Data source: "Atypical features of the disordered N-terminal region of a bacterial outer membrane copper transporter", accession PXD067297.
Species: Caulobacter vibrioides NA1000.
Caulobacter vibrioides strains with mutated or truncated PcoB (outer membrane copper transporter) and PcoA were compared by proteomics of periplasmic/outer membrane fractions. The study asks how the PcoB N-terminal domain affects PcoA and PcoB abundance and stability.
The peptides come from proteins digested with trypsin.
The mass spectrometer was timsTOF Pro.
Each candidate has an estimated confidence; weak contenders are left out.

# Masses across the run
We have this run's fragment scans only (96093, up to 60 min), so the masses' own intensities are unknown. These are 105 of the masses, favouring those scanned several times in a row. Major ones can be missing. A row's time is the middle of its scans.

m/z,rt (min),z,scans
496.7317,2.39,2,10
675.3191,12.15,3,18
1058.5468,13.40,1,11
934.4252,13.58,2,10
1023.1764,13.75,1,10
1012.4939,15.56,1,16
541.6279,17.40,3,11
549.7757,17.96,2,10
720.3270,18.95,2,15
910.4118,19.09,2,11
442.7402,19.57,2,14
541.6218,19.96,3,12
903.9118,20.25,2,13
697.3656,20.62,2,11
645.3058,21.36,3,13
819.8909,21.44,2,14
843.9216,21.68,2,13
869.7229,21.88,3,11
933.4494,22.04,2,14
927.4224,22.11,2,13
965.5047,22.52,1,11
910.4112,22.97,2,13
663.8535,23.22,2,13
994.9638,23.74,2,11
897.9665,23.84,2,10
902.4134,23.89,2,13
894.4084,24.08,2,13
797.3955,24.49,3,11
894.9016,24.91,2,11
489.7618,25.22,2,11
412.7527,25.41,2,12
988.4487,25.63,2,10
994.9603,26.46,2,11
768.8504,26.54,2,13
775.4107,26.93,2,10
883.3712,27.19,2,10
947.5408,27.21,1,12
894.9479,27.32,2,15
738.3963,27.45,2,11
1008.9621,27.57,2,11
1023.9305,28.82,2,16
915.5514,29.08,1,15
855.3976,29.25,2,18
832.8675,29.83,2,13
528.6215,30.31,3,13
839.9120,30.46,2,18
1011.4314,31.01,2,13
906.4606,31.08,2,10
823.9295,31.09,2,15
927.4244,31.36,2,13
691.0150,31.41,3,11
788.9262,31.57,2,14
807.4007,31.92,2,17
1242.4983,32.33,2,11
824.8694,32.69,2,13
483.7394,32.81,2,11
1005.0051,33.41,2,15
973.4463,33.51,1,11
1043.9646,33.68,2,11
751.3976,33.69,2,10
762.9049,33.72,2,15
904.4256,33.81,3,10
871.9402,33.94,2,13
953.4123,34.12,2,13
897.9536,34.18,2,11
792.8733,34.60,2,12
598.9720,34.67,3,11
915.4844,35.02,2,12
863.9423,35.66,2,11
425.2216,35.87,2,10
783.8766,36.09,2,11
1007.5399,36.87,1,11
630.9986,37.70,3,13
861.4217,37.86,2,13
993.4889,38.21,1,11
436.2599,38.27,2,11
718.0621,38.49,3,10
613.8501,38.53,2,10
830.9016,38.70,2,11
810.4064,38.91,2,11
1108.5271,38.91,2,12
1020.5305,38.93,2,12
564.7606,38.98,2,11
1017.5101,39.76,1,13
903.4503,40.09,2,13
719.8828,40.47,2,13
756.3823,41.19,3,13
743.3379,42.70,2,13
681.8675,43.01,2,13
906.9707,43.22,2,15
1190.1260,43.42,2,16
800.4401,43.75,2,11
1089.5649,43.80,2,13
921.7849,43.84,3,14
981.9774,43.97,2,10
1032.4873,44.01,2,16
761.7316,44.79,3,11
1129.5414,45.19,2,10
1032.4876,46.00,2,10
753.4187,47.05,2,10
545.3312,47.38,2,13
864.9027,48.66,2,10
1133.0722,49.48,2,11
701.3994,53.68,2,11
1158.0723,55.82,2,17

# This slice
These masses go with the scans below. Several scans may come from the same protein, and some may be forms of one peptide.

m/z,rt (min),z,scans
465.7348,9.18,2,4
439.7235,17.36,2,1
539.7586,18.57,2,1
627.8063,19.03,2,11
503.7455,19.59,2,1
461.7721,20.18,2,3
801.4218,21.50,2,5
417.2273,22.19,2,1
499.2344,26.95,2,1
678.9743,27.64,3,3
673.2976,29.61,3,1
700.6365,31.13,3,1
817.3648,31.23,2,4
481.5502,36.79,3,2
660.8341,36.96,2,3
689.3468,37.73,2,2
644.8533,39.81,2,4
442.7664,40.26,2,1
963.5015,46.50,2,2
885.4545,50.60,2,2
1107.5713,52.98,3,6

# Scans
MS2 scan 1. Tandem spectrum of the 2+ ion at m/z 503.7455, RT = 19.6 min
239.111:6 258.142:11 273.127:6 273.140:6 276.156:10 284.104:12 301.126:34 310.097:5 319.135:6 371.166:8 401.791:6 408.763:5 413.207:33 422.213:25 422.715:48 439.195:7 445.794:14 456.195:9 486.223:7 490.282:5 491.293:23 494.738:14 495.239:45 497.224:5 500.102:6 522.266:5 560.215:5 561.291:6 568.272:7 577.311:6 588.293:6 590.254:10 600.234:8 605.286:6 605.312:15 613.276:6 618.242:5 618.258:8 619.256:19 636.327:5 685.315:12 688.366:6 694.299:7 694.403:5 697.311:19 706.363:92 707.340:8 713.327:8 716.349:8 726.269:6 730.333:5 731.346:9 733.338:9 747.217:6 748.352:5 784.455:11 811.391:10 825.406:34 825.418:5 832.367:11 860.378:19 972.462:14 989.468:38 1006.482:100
Shortlist:
1. YHTDTLEK (99%)
Assigned peaks: int HT = 239.111 | y2-H2O = 258.142 | a2 = 273.140 | y2 = 276.156 | b2 = 301.126 | y7-H2O(2+) = 413.207 | y7(2+) = 422.213 | y4 = 490.282 | parent-H2O(2+) = 494.738 | parent-NH3(2+) = 495.239 | y5-NH3 = 588.293 | a5 = 590.254 | b5-H2O = 600.234 | y5 = 605.312 | b5 = 618.258 | y6 = 706.363 | b6-H2O = 713.327 | b6 = 731.346 | y7-H2O = 825.406 | b7 = 860.378 | parent = 1006.482

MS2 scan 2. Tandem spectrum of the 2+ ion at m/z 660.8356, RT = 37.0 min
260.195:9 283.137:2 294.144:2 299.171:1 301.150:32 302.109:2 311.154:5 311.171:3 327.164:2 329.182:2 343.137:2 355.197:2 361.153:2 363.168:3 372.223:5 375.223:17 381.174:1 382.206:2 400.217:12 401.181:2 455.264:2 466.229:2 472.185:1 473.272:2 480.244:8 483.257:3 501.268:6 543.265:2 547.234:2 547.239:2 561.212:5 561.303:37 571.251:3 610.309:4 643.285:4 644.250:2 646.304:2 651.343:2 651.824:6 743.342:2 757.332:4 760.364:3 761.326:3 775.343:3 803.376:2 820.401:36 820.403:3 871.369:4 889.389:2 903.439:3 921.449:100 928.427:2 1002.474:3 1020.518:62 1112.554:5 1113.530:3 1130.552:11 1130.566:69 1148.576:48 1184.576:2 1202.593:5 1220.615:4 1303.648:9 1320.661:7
Shortlist:
1. TAQVTC(+57.02)VWDLK (99%)
Assigned peaks: y2 = 260.195 | b3-H2O = 283.137 | int AQV = 299.171 | b3 = 301.150 | int QVT-H2O = 311.171 | int QVT = 329.182 | int VTC(+57.02) = 361.153 | a4 = 372.223 | y3 = 375.223 | b4-H2O = 382.206 | b4 = 400.217 | int VWD = 401.181 | a5 = 473.272 | b5-H2O = 483.257 | b5 = 501.268 | int TC(+57.02)VW = 547.234 | int C(+57.02)VWD = 561.212 | y4 = 561.303 | y10(2+) = 610.309 | b6-H2O = 643.285 | parent-H2O(2+) = 651.824 | b7-NH3 = 743.342 | b7 = 760.364 | y6-NH3 = 803.376 | y6 = 820.403 | y7-H2O = 903.439 | y7 = 921.449 | b8-H2O = 928.427 | y8 = 1020.518 | y9-H2O = 1130.566 | y9 = 1148.576 | y10-NH3 = 1202.593 | parent = 1320.661

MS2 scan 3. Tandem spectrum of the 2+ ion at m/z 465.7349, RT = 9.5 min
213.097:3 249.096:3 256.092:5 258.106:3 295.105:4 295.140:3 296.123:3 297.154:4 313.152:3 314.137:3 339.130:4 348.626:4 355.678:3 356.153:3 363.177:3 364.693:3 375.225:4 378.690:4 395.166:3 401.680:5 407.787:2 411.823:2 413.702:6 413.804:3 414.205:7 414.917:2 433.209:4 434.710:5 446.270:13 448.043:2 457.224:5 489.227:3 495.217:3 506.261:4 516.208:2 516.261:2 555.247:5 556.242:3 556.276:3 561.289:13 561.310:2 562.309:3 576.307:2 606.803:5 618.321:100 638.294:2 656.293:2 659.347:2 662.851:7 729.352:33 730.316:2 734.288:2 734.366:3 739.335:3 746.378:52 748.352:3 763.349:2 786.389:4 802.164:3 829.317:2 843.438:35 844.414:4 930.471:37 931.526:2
Shortlist:
1. SPQGDAVTR (99%)
Assigned peaks: b3-H2O = 295.140 | b3-NH3 = 296.123 | b3 = 313.152 | y7-H2O(2+) = 364.693 | y8-NH3(2+) = 413.702 | y4 = 446.270 | parent-NH3(2+) = 457.224 | b6 = 556.242 | y5 = 561.289 | y6 = 618.321 | y7-NH3 = 729.352 | b8-NH3 = 739.335 | y7 = 746.378 | y8 = 843.438 | parent = 930.471

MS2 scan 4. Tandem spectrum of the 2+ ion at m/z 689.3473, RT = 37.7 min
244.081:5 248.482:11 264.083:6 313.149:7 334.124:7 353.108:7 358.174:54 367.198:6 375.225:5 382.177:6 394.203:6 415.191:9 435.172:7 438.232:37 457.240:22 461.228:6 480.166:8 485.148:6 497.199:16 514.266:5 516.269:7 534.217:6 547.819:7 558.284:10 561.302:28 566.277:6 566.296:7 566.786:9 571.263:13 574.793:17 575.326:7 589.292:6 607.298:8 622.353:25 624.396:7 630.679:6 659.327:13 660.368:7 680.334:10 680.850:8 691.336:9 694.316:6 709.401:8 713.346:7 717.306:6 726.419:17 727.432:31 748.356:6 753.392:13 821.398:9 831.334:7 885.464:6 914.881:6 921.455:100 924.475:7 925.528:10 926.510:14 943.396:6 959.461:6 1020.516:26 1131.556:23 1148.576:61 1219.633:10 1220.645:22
Against scan 2, this peptide measures about 57.02 Da heavier. Shared peaks include that scan's y3, y4, y7, y8 and y9. Shifted by that mass: that scan's b3 to 358.174, b4 to 457.240, b5 to 558.284.
Shortlist:
1. (+57.02)-TAQVTC(+57.02)VWDLK (85%)
2. other (15%)
Assigned peaks: b3 = 358.174 | y3 = 375.225 | b4 = 457.240 | y7(2+) = 461.228 | int VWDL = 514.266 | b5 = 558.284 | y4 = 561.302 | y9-NH3(2+) = 566.277 | y9(2+) = 574.793 | y5 = 660.368 | parent-H2O(2+) = 680.334 | y7 = 921.455 | y8 = 1020.516 | y9-NH3 = 1131.556 | y9 = 1148.576 | y10 = 1219.633

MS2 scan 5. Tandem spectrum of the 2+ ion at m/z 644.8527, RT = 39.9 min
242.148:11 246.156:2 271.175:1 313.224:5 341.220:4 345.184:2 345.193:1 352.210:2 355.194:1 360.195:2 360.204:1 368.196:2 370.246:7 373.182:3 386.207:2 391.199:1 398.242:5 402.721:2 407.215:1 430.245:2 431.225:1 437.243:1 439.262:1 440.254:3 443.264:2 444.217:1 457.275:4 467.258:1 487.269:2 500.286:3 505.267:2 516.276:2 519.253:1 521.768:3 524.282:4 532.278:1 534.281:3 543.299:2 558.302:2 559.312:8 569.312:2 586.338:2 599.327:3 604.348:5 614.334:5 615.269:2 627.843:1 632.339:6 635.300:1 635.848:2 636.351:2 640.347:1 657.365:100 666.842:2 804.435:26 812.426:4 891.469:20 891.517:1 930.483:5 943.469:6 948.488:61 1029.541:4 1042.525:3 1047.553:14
Shortlist: unassigned

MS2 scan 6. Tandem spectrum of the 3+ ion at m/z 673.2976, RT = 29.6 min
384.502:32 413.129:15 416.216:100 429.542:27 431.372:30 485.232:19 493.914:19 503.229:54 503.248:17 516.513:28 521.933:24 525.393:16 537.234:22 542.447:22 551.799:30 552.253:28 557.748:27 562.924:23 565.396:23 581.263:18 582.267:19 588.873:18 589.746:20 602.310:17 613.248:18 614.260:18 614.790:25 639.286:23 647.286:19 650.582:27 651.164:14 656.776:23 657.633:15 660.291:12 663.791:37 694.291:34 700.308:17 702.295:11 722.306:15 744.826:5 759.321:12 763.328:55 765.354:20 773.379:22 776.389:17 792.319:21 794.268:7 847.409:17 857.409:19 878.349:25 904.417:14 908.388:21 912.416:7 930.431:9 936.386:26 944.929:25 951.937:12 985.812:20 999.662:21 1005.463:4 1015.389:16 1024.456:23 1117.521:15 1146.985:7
Shortlist:
1. MDRDIC(+57.02)ITN(-17.03)GPC(+57.02)VSPDGK (35%)
2. other (65%)
Assigned peaks: y4 = 416.216 | y5-H2O = 485.232 | b8(2+) = 503.229 | y5 = 503.248 | y11(2+) = 557.748 | y6 = 602.310 | b5-NH3 = 614.260 | y13(2+) = 694.291 | b7 = 904.417 | b17(2+) = 936.386 | b8 = 1005.463

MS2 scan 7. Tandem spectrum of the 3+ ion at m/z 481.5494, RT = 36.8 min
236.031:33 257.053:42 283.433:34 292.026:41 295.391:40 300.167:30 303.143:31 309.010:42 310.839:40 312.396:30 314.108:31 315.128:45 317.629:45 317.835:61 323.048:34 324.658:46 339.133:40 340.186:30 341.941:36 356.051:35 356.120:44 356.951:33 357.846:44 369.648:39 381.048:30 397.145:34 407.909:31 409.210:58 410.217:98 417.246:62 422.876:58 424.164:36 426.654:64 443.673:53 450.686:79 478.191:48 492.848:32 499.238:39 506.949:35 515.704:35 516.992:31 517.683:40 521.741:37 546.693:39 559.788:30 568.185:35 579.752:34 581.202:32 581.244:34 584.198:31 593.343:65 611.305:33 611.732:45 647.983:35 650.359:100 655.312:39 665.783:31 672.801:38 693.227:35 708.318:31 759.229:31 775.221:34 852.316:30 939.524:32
Shortlist: no peptide assigned

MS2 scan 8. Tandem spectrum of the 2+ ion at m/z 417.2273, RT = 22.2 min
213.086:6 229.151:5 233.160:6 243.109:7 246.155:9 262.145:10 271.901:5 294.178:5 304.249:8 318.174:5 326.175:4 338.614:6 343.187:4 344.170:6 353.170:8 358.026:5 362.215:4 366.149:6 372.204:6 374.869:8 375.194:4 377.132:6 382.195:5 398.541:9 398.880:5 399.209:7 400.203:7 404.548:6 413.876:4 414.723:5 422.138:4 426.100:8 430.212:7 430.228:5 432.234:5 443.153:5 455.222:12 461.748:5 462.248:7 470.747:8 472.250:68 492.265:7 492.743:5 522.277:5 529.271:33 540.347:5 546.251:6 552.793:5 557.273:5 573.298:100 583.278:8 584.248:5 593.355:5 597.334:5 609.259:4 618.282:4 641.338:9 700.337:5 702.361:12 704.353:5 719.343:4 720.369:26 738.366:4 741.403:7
Shortlist:
1. LFTPEAR (99%)
Assigned peaks: y2 = 246.155 | b3 = 362.215 | y3 = 375.194 | y4-NH3 = 455.222 | y4 = 472.250 | y5 = 573.298 | b6-H2O = 641.338 | y6-H2O = 702.361 | y6 = 720.369

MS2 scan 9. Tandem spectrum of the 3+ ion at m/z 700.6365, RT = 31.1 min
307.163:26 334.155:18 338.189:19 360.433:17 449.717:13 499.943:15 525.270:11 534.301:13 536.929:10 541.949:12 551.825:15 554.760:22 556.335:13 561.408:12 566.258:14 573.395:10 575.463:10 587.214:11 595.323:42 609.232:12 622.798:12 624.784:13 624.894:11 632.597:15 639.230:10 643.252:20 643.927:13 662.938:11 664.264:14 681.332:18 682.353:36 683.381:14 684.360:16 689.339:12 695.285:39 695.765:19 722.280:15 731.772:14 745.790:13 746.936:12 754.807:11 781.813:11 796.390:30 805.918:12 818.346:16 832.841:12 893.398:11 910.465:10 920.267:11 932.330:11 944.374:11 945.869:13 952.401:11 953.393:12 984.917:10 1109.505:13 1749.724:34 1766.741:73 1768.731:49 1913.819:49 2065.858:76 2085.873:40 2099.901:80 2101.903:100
Shortlist:
1. WFGTMHDGEENNSGSLYR (70%)
2. other (30%)
Assigned peaks: b2 = 334.155 | y2 = 338.189 | y5 = 595.323 | y6 = 682.353 | b14(2+) = 781.813 | y7 = 796.390 | y8-NH3 = 893.398 | y16-NH3 = 1749.724 | y16 = 1766.741 | y17 = 1913.819 | parent = 2099.901

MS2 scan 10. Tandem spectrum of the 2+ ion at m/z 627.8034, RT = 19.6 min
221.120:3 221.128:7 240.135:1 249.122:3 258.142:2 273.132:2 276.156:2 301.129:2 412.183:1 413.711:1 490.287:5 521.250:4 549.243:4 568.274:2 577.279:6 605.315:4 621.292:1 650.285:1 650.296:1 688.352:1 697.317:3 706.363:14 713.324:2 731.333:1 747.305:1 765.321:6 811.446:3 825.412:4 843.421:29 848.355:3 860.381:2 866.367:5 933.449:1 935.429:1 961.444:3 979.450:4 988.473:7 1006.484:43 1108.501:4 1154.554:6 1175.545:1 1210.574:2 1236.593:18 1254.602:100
Against scan 1, the neutral mass is about 248.12 Da heavier. Recurring here: that scan's y2, y4, y5 and y6. Moved by the same mass: scan 1's b2 to 549.243 (b4 here), b5 to 866.367 (b7 here), b6 to 979.450 (b8 here), b7 to 1108.501 (b9 here).
Shortlist:
1. TFYHTDTLEK (99%)
Assigned peaks: a2 = 221.128 | b2 = 249.122 | y2-H2O = 258.142 | int YH-CO = 273.132 | y2 = 276.156 | int YH = 301.129 | b3 = 412.183 | y4 = 490.287 | a4 = 521.250 | b4 = 549.243 | y9-H2O(2+) = 568.274 | y9(2+) = 577.279 | y5 = 605.315 | b5 = 650.296 | y6-H2O = 688.352 | y6 = 706.363 | b6-H2O = 747.305 | b6 = 765.321 | y7-H2O = 825.412 | y7 = 843.421 | b7-H2O = 848.355 | b7 = 866.367 | b8-H2O = 961.444 | b8 = 979.450 | y8-H2O = 988.473 | y8 = 1006.484 | b9 = 1108.501 | parent = 1254.602

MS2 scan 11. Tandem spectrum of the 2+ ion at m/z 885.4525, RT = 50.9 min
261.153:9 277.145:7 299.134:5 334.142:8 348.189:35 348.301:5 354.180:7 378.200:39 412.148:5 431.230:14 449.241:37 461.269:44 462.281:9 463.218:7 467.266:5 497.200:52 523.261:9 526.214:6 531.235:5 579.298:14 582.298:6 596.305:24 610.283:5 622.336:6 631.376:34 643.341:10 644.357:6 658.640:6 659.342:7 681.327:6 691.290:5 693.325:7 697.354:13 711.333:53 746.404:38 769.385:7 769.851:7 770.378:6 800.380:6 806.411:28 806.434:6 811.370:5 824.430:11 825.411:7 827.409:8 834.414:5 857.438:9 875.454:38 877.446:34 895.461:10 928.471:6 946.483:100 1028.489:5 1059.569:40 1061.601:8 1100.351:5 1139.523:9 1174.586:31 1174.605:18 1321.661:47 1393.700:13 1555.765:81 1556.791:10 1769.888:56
Shortlist:
1. TIYAFDLAEDGLLSNK (99%)
Assigned peaks: y2 = 261.153 | int AFD = 334.142 | y3 = 348.189 | b3 = 378.200 | b4-H2O = 431.230 | b4 = 449.241 | y4 = 461.269 | int YAFD = 497.200 | y11-NH3(2+) = 579.298 | b5 = 596.305 | y6 = 631.376 | b6-H2O = 693.325 | b6 = 711.333 | y7 = 746.404 | y14-H2O(2+) = 769.385 | b7-H2O = 806.411 | b7 = 824.430 | y8-H2O = 857.438 | y8 = 875.454 | b8-H2O = 877.446 | b8 = 895.461 | y9-H2O = 928.471 | y9 = 946.483 | y10 = 1059.569 | b10 = 1139.523 | y11 = 1174.586 | y12 = 1321.661 | y14 = 1555.765 | parent = 1769.888

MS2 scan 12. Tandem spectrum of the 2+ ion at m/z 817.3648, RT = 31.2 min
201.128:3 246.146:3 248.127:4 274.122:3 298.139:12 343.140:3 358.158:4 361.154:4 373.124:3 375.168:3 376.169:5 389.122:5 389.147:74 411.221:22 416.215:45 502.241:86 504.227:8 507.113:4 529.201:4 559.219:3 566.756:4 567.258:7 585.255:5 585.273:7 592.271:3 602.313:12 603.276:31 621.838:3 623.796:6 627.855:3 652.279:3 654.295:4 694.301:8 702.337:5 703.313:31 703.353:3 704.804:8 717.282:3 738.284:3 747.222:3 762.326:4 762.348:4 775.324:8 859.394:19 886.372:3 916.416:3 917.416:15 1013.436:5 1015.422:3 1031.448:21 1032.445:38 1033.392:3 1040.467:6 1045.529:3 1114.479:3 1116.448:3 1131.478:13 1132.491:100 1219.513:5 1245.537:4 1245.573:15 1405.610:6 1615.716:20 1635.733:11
Shortlist:
1. DIC(+57.02)ITN(+0.98)GPC(+57.02)VSPDGK (98%)
Assigned peaks: int IC(+57.02) = 274.122 | a3 = 361.154 | int C(+57.02)IT = 375.168 | b3 = 389.147 | y4 = 416.215 | b4 = 502.241 | y11(2+) = 566.756 | b5-H2O = 585.273 | y6 = 602.313 | b5 = 603.276 | y13-H2O(2+) = 694.301 | y13(2+) = 703.313 | y7 = 762.348 | b7 = 775.324 | y8 = 859.394 | y9 = 916.416 | y10-H2O = 1013.436 | y10 = 1031.448 | y11-H2O = 1114.479 | b10 = 1131.478 | y11 = 1132.491 | y12 = 1245.573 | y13 = 1405.610

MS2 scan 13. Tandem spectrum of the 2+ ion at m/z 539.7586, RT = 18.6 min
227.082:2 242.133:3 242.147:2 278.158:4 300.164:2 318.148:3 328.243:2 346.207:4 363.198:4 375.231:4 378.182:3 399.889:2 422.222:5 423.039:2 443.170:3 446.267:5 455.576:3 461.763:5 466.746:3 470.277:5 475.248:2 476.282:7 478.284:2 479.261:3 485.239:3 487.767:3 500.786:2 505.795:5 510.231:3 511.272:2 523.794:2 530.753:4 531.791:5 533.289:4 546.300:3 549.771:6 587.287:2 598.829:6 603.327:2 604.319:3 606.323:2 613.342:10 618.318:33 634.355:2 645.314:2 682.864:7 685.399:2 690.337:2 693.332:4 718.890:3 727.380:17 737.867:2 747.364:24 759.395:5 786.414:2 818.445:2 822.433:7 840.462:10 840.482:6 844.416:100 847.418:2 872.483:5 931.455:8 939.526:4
Shortlist:
1. FSPQ(+0.98)GDAVTR (99%)
Assigned peaks: y3 = 375.231 | y4 = 446.267 | parent-H2O(2+) = 530.753 | y6 = 618.318 | y7 = 747.364 | y8 = 844.416 | y9 = 931.455

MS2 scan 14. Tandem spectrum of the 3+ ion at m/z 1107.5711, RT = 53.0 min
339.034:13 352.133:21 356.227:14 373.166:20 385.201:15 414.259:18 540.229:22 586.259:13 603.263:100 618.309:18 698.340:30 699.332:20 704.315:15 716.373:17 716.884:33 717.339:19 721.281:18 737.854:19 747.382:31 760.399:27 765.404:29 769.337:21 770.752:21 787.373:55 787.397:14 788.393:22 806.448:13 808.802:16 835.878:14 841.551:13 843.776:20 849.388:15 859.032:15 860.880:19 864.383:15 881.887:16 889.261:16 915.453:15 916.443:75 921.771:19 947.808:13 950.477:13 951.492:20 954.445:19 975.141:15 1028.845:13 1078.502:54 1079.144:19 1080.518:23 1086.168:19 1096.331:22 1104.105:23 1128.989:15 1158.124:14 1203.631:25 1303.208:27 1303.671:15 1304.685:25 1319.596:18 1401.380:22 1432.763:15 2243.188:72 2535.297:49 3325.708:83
Shortlist:
1. GLSDETLAQYPLAGGVFAVPVDVAGQPQHEVR (90%)
Assigned peaks: b4 = 373.166 | b6 = 603.263 | y11(2+) = 618.309 | b7-H2O = 698.340 | y13(2+) = 716.373 | y6-H2O = 747.382 | y6 = 765.404 | b8 = 787.373 | b9 = 915.453 | y8 = 950.477 | b10 = 1078.502 | y23(2+) = 1203.631 | y22 = 2243.188

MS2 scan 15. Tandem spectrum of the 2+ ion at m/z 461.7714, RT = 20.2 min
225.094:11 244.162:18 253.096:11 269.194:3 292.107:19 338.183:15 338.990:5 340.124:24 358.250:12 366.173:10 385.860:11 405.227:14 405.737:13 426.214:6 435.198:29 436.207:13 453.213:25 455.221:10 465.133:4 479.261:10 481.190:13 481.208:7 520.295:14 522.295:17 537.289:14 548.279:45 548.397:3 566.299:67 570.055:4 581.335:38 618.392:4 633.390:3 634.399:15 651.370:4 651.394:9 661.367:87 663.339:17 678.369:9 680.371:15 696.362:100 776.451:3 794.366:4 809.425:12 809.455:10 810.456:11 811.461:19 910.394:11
Shortlist:
1. LLDHSLPK (99%)
Assigned peaks: y2 = 244.162 | int HSL = 338.183 | int DHS = 340.124 | int LDH = 366.173 | y7(2+) = 405.227 | b4 = 479.261 | b5-H2O = 548.279 | b5 = 566.299 | y5 = 581.335 | b6-H2O = 661.367 | y6-H2O = 678.369 | y6 = 696.362 | y7 = 809.455

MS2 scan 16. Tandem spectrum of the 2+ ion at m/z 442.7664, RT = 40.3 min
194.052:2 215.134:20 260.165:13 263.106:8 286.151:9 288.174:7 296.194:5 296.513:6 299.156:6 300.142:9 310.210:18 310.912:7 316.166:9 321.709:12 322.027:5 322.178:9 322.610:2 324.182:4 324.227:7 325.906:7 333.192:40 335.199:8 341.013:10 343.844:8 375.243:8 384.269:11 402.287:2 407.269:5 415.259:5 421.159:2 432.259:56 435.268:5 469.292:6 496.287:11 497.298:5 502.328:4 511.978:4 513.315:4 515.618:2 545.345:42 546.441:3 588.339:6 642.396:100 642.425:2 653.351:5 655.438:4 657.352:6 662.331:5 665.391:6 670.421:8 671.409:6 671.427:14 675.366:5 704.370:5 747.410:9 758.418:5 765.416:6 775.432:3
Shortlist:
1. ELPIVWK (98%)
Assigned peaks: y2-NH3 = 316.166 | b3-H2O = 322.178 | int LPI = 324.227 | y2 = 333.192 | y3 = 432.259 | y4 = 545.345 | y5 = 642.396

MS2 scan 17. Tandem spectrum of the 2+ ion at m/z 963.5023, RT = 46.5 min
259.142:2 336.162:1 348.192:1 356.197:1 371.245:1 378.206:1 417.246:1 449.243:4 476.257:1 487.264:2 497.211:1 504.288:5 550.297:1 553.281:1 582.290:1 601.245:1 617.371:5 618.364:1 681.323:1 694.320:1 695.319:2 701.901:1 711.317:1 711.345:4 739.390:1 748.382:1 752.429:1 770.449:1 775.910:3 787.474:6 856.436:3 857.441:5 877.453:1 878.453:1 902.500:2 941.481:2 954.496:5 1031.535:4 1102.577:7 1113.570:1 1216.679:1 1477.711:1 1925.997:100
Compared with scan 11, this peptide measures about 156.10 Da heavier. The peaks in common include that scan's b3, b4 and b6. Moved by the same mass: scan 11's y3 to 504.288 (y4 here), y4 to 617.371 (y5 here), y6 to 787.474 (y7 here), y7 to 902.500 (y8 here), y8 to 1031.535 (y9 here).
Shortlist:
1. TIYAFDLAEDGLLSNKR (99%)
Assigned peaks: int IYA = 348.192 | b3 = 378.206 | b4 = 449.243 | y4-NH3 = 487.264 | y4 = 504.288 | y5 = 617.371 | b6 = 711.345 | y13(2+) = 739.390 | y7-NH3 = 770.449 | y7 = 787.474 | y15(2+) = 856.436 | b8-H2O = 877.453 | b8-H2O iso1 = 878.453 | y8 = 902.500 | parent-H2O(2+) = 954.496 | y9 = 1031.535 | y10 = 1102.577 | parent = 1925.997

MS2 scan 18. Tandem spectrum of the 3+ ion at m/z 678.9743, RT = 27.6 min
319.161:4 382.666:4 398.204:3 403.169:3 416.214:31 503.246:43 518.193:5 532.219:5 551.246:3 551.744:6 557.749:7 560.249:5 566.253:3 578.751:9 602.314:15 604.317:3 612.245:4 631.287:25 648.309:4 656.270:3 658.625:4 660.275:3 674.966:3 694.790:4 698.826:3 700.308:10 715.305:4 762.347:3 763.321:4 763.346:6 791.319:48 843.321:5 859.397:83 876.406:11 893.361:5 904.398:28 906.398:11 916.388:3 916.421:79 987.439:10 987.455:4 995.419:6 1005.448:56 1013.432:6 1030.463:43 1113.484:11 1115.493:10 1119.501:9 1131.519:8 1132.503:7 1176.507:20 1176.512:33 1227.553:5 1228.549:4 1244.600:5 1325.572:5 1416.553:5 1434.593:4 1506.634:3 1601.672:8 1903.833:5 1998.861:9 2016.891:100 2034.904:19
Compared with scan 12, this peptide measures about 401.19 Da heavier. The peaks in common include scan 12's y4, y6, y7, y8 and y9. Moved by the same mass: that scan's b7 to 1176.512 (b10 here).
Shortlist:
1. MDRDIC(+57.02)ITNGPC(+57.02)VSPDGK (99%)
Assigned peaks: y3 = 319.161 | y4-H2O = 398.204 | b3 = 403.169 | y4 = 416.214 | y5 = 503.246 | b9-H2O(2+) = 551.246 | b9-NH3(2+) = 551.744 | y11-NH3(2+) = 557.749 | b9(2+) = 560.249 | y11(2+) = 566.253 | y6 = 602.314 | b5 = 631.287 | int PC(+57.02)VSPD = 656.270 | y7 = 762.347 | a6 = 763.321 | b6 = 791.319 | y8 = 859.397 | a7 = 876.406 | b7 = 904.398 | b16(2+) = 916.388 | y9 = 916.421 | b8-H2O = 987.439 | b8 = 1005.448 | y10-NH3 = 1013.432 | y10 = 1030.463 | y11-H2O = 1113.484 | b9 = 1119.501 | y11 = 1131.519 | b10 = 1176.512 | y12-NH3 = 1227.553 | y12-NH3 iso1 = 1228.549 | y12 = 1244.600 | b12-NH3 = 1416.553 | b14-H2O = 1601.672 | parent = 2034.904

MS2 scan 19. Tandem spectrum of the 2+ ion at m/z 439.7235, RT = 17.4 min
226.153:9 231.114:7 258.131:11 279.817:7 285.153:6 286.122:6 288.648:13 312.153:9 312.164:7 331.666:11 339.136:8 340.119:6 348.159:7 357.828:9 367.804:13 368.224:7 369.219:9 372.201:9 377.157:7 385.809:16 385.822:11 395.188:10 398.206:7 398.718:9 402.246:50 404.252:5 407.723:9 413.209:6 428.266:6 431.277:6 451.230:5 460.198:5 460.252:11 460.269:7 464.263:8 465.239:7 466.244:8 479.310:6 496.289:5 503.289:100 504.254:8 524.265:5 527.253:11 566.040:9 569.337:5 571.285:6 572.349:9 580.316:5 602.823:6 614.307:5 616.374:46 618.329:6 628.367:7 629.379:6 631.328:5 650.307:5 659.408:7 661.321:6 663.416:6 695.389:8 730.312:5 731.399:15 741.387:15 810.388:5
Shortlist:
1. M(+15.99)DLTGVAR (99%)
Assigned peaks: b3-CH4SO = 312.153 | a3 = 348.159 | y4 = 402.246 | parent-CH4SO(2+) = 407.723 | y5 = 503.289 | y6 = 616.374 | y7 = 731.399

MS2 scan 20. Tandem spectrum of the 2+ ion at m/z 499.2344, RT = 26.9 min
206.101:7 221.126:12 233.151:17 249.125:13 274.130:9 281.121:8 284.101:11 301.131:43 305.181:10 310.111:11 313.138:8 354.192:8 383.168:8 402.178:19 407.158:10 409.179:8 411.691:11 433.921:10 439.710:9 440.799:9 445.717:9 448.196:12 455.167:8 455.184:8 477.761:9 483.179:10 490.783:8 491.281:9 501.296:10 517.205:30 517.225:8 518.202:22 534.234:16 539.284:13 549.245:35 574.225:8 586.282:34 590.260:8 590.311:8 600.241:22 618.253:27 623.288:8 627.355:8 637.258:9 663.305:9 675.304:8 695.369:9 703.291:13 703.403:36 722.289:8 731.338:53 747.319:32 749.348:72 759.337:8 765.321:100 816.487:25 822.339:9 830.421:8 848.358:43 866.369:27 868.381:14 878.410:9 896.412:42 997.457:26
Compared with scan 10, the neutral mass is about 257.14 Da lighter. The peaks in common include that scan's b2, b4, b6 and b7. Shifted by that mass: scan 10's y4 to 233.151 (y2 here), y7 to 586.282 (y5 here), y8 to 749.348 (y6 here).
Shortlist:
1. TFYHTDTL (99%)
Assigned peaks: a2 = 221.126 | y2 = 233.151 | b2 = 249.125 | int YH = 301.131 | b6(2+) = 383.168 | int YHT = 402.178 | y7-H2O(2+) = 439.710 | int FYH = 448.196 | int YHTD = 517.205 | b4 = 549.245 | y5 = 586.282 | y6-H2O = 731.338 | b6-H2O = 747.319 | y6 = 749.348 | b6 = 765.321 | b7-H2O = 848.358 | b7 = 866.369 | y7-H2O = 878.410 | y7 = 896.412 | parent = 997.457

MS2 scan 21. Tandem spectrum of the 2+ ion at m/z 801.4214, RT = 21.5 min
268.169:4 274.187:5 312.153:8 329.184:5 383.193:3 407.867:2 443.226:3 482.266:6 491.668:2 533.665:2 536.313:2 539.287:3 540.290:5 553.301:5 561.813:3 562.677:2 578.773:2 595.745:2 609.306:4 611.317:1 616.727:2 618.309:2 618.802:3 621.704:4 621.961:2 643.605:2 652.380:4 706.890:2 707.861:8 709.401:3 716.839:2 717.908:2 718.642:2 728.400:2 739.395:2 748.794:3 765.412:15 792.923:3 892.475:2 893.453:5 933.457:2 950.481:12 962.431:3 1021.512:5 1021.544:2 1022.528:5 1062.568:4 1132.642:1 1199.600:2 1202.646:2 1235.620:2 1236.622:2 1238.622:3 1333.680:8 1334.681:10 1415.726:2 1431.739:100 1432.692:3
Relative to scan 14, this peptide measures about 1718.86 Da lighter. Recurring here: that scan's y6, y8 and y11(2+).
Shortlist:
1. AVPVDVAGQPQHEVR (99%)
Assigned peaks: b3 = 268.169 | y2 = 274.187 | b5 = 482.266 | int PVDVAG = 539.287 | y4 = 540.290 | y11-H2O(2+) = 609.306 | y11(2+) = 618.309 | y13-NH3(2+) = 707.861 | b8 = 709.401 | y6 = 765.412 | parent-NH3(2+) = 792.923 | y7 = 893.453 | y8-NH3 = 933.457 | y8 = 950.481 | y9 = 1021.512 | b11 = 1062.568 | b12 = 1199.600 | y11 = 1235.620 | y11 iso1 = 1236.622 | y12 = 1334.681 | y13 = 1431.739

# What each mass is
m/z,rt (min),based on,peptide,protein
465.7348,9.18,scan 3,SPQGDAVTR,xylC
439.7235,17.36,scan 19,M(+15.99)DLTGVAR,xylC
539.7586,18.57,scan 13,FSPQ(+0.98)GDAVTR,xylC
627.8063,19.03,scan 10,TFYHTDTLEK,xylC
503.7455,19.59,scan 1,YHTDTLEK,xylC
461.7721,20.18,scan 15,LLDHSLPK,Uncharacterized protein (A0A0H3CC33)
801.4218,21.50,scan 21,AVPVDVAGQPQHEVR,xylC
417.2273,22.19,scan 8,LFTPEAR,Uncharacterized protein (A0A0H3CC33)
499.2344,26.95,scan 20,TFYHTDTL,xylC
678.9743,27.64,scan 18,MDRDIC(+57.02)ITNGPC(+57.02)VSPDGK,xylC
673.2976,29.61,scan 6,MDRDIC(+57.02)ITN(-17.03)GPC(+57.02)VSPDGK (only a guess),"xylC, if the peptide is right"
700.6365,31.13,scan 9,WFGTMHDGEENNSGSLYR (uncertain),"xylC, if the peptide is right"
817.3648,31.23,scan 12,DIC(+57.02)ITN(+0.98)GPC(+57.02)VSPDGK,xylC
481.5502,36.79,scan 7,no label,-
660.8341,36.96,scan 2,TAQVTC(+57.02)VWDLK,xylC
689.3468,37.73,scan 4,(+57.02)-TAQVTC(+57.02)VWDLK,xylC
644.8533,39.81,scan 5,no label,-
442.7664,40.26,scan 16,ELPIVWK,Conserved membrane spanning protein (A0A0H3C885)
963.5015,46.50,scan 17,TIYAFDLAEDGLLSNKR,xylC
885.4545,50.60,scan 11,TIYAFDLAEDGLLSNK,xylC
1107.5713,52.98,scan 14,GLSDETLAQYPLAGGVFAVPVDVAGQPQHEVR,xylC

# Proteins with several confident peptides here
- Scans 1, 2, 3, 4, 10, 11, 12, 13, 14, 17, 18, 19, 20 and 21: 13 peptides of D-xylonolactone lactonase (xylC, Q9A9Z1). These scans cover residues 2-12, 129-181, 218-227 and 256-287 of its 289 residues. Scans 6 and 9 may belong here too.
- Scans 8 and 15: 2 peptides of Uncharacterized protein (CCNA_03005, A0A0H3CC33). These scans cover residues 16-23 and 123-129 of its 148 residues.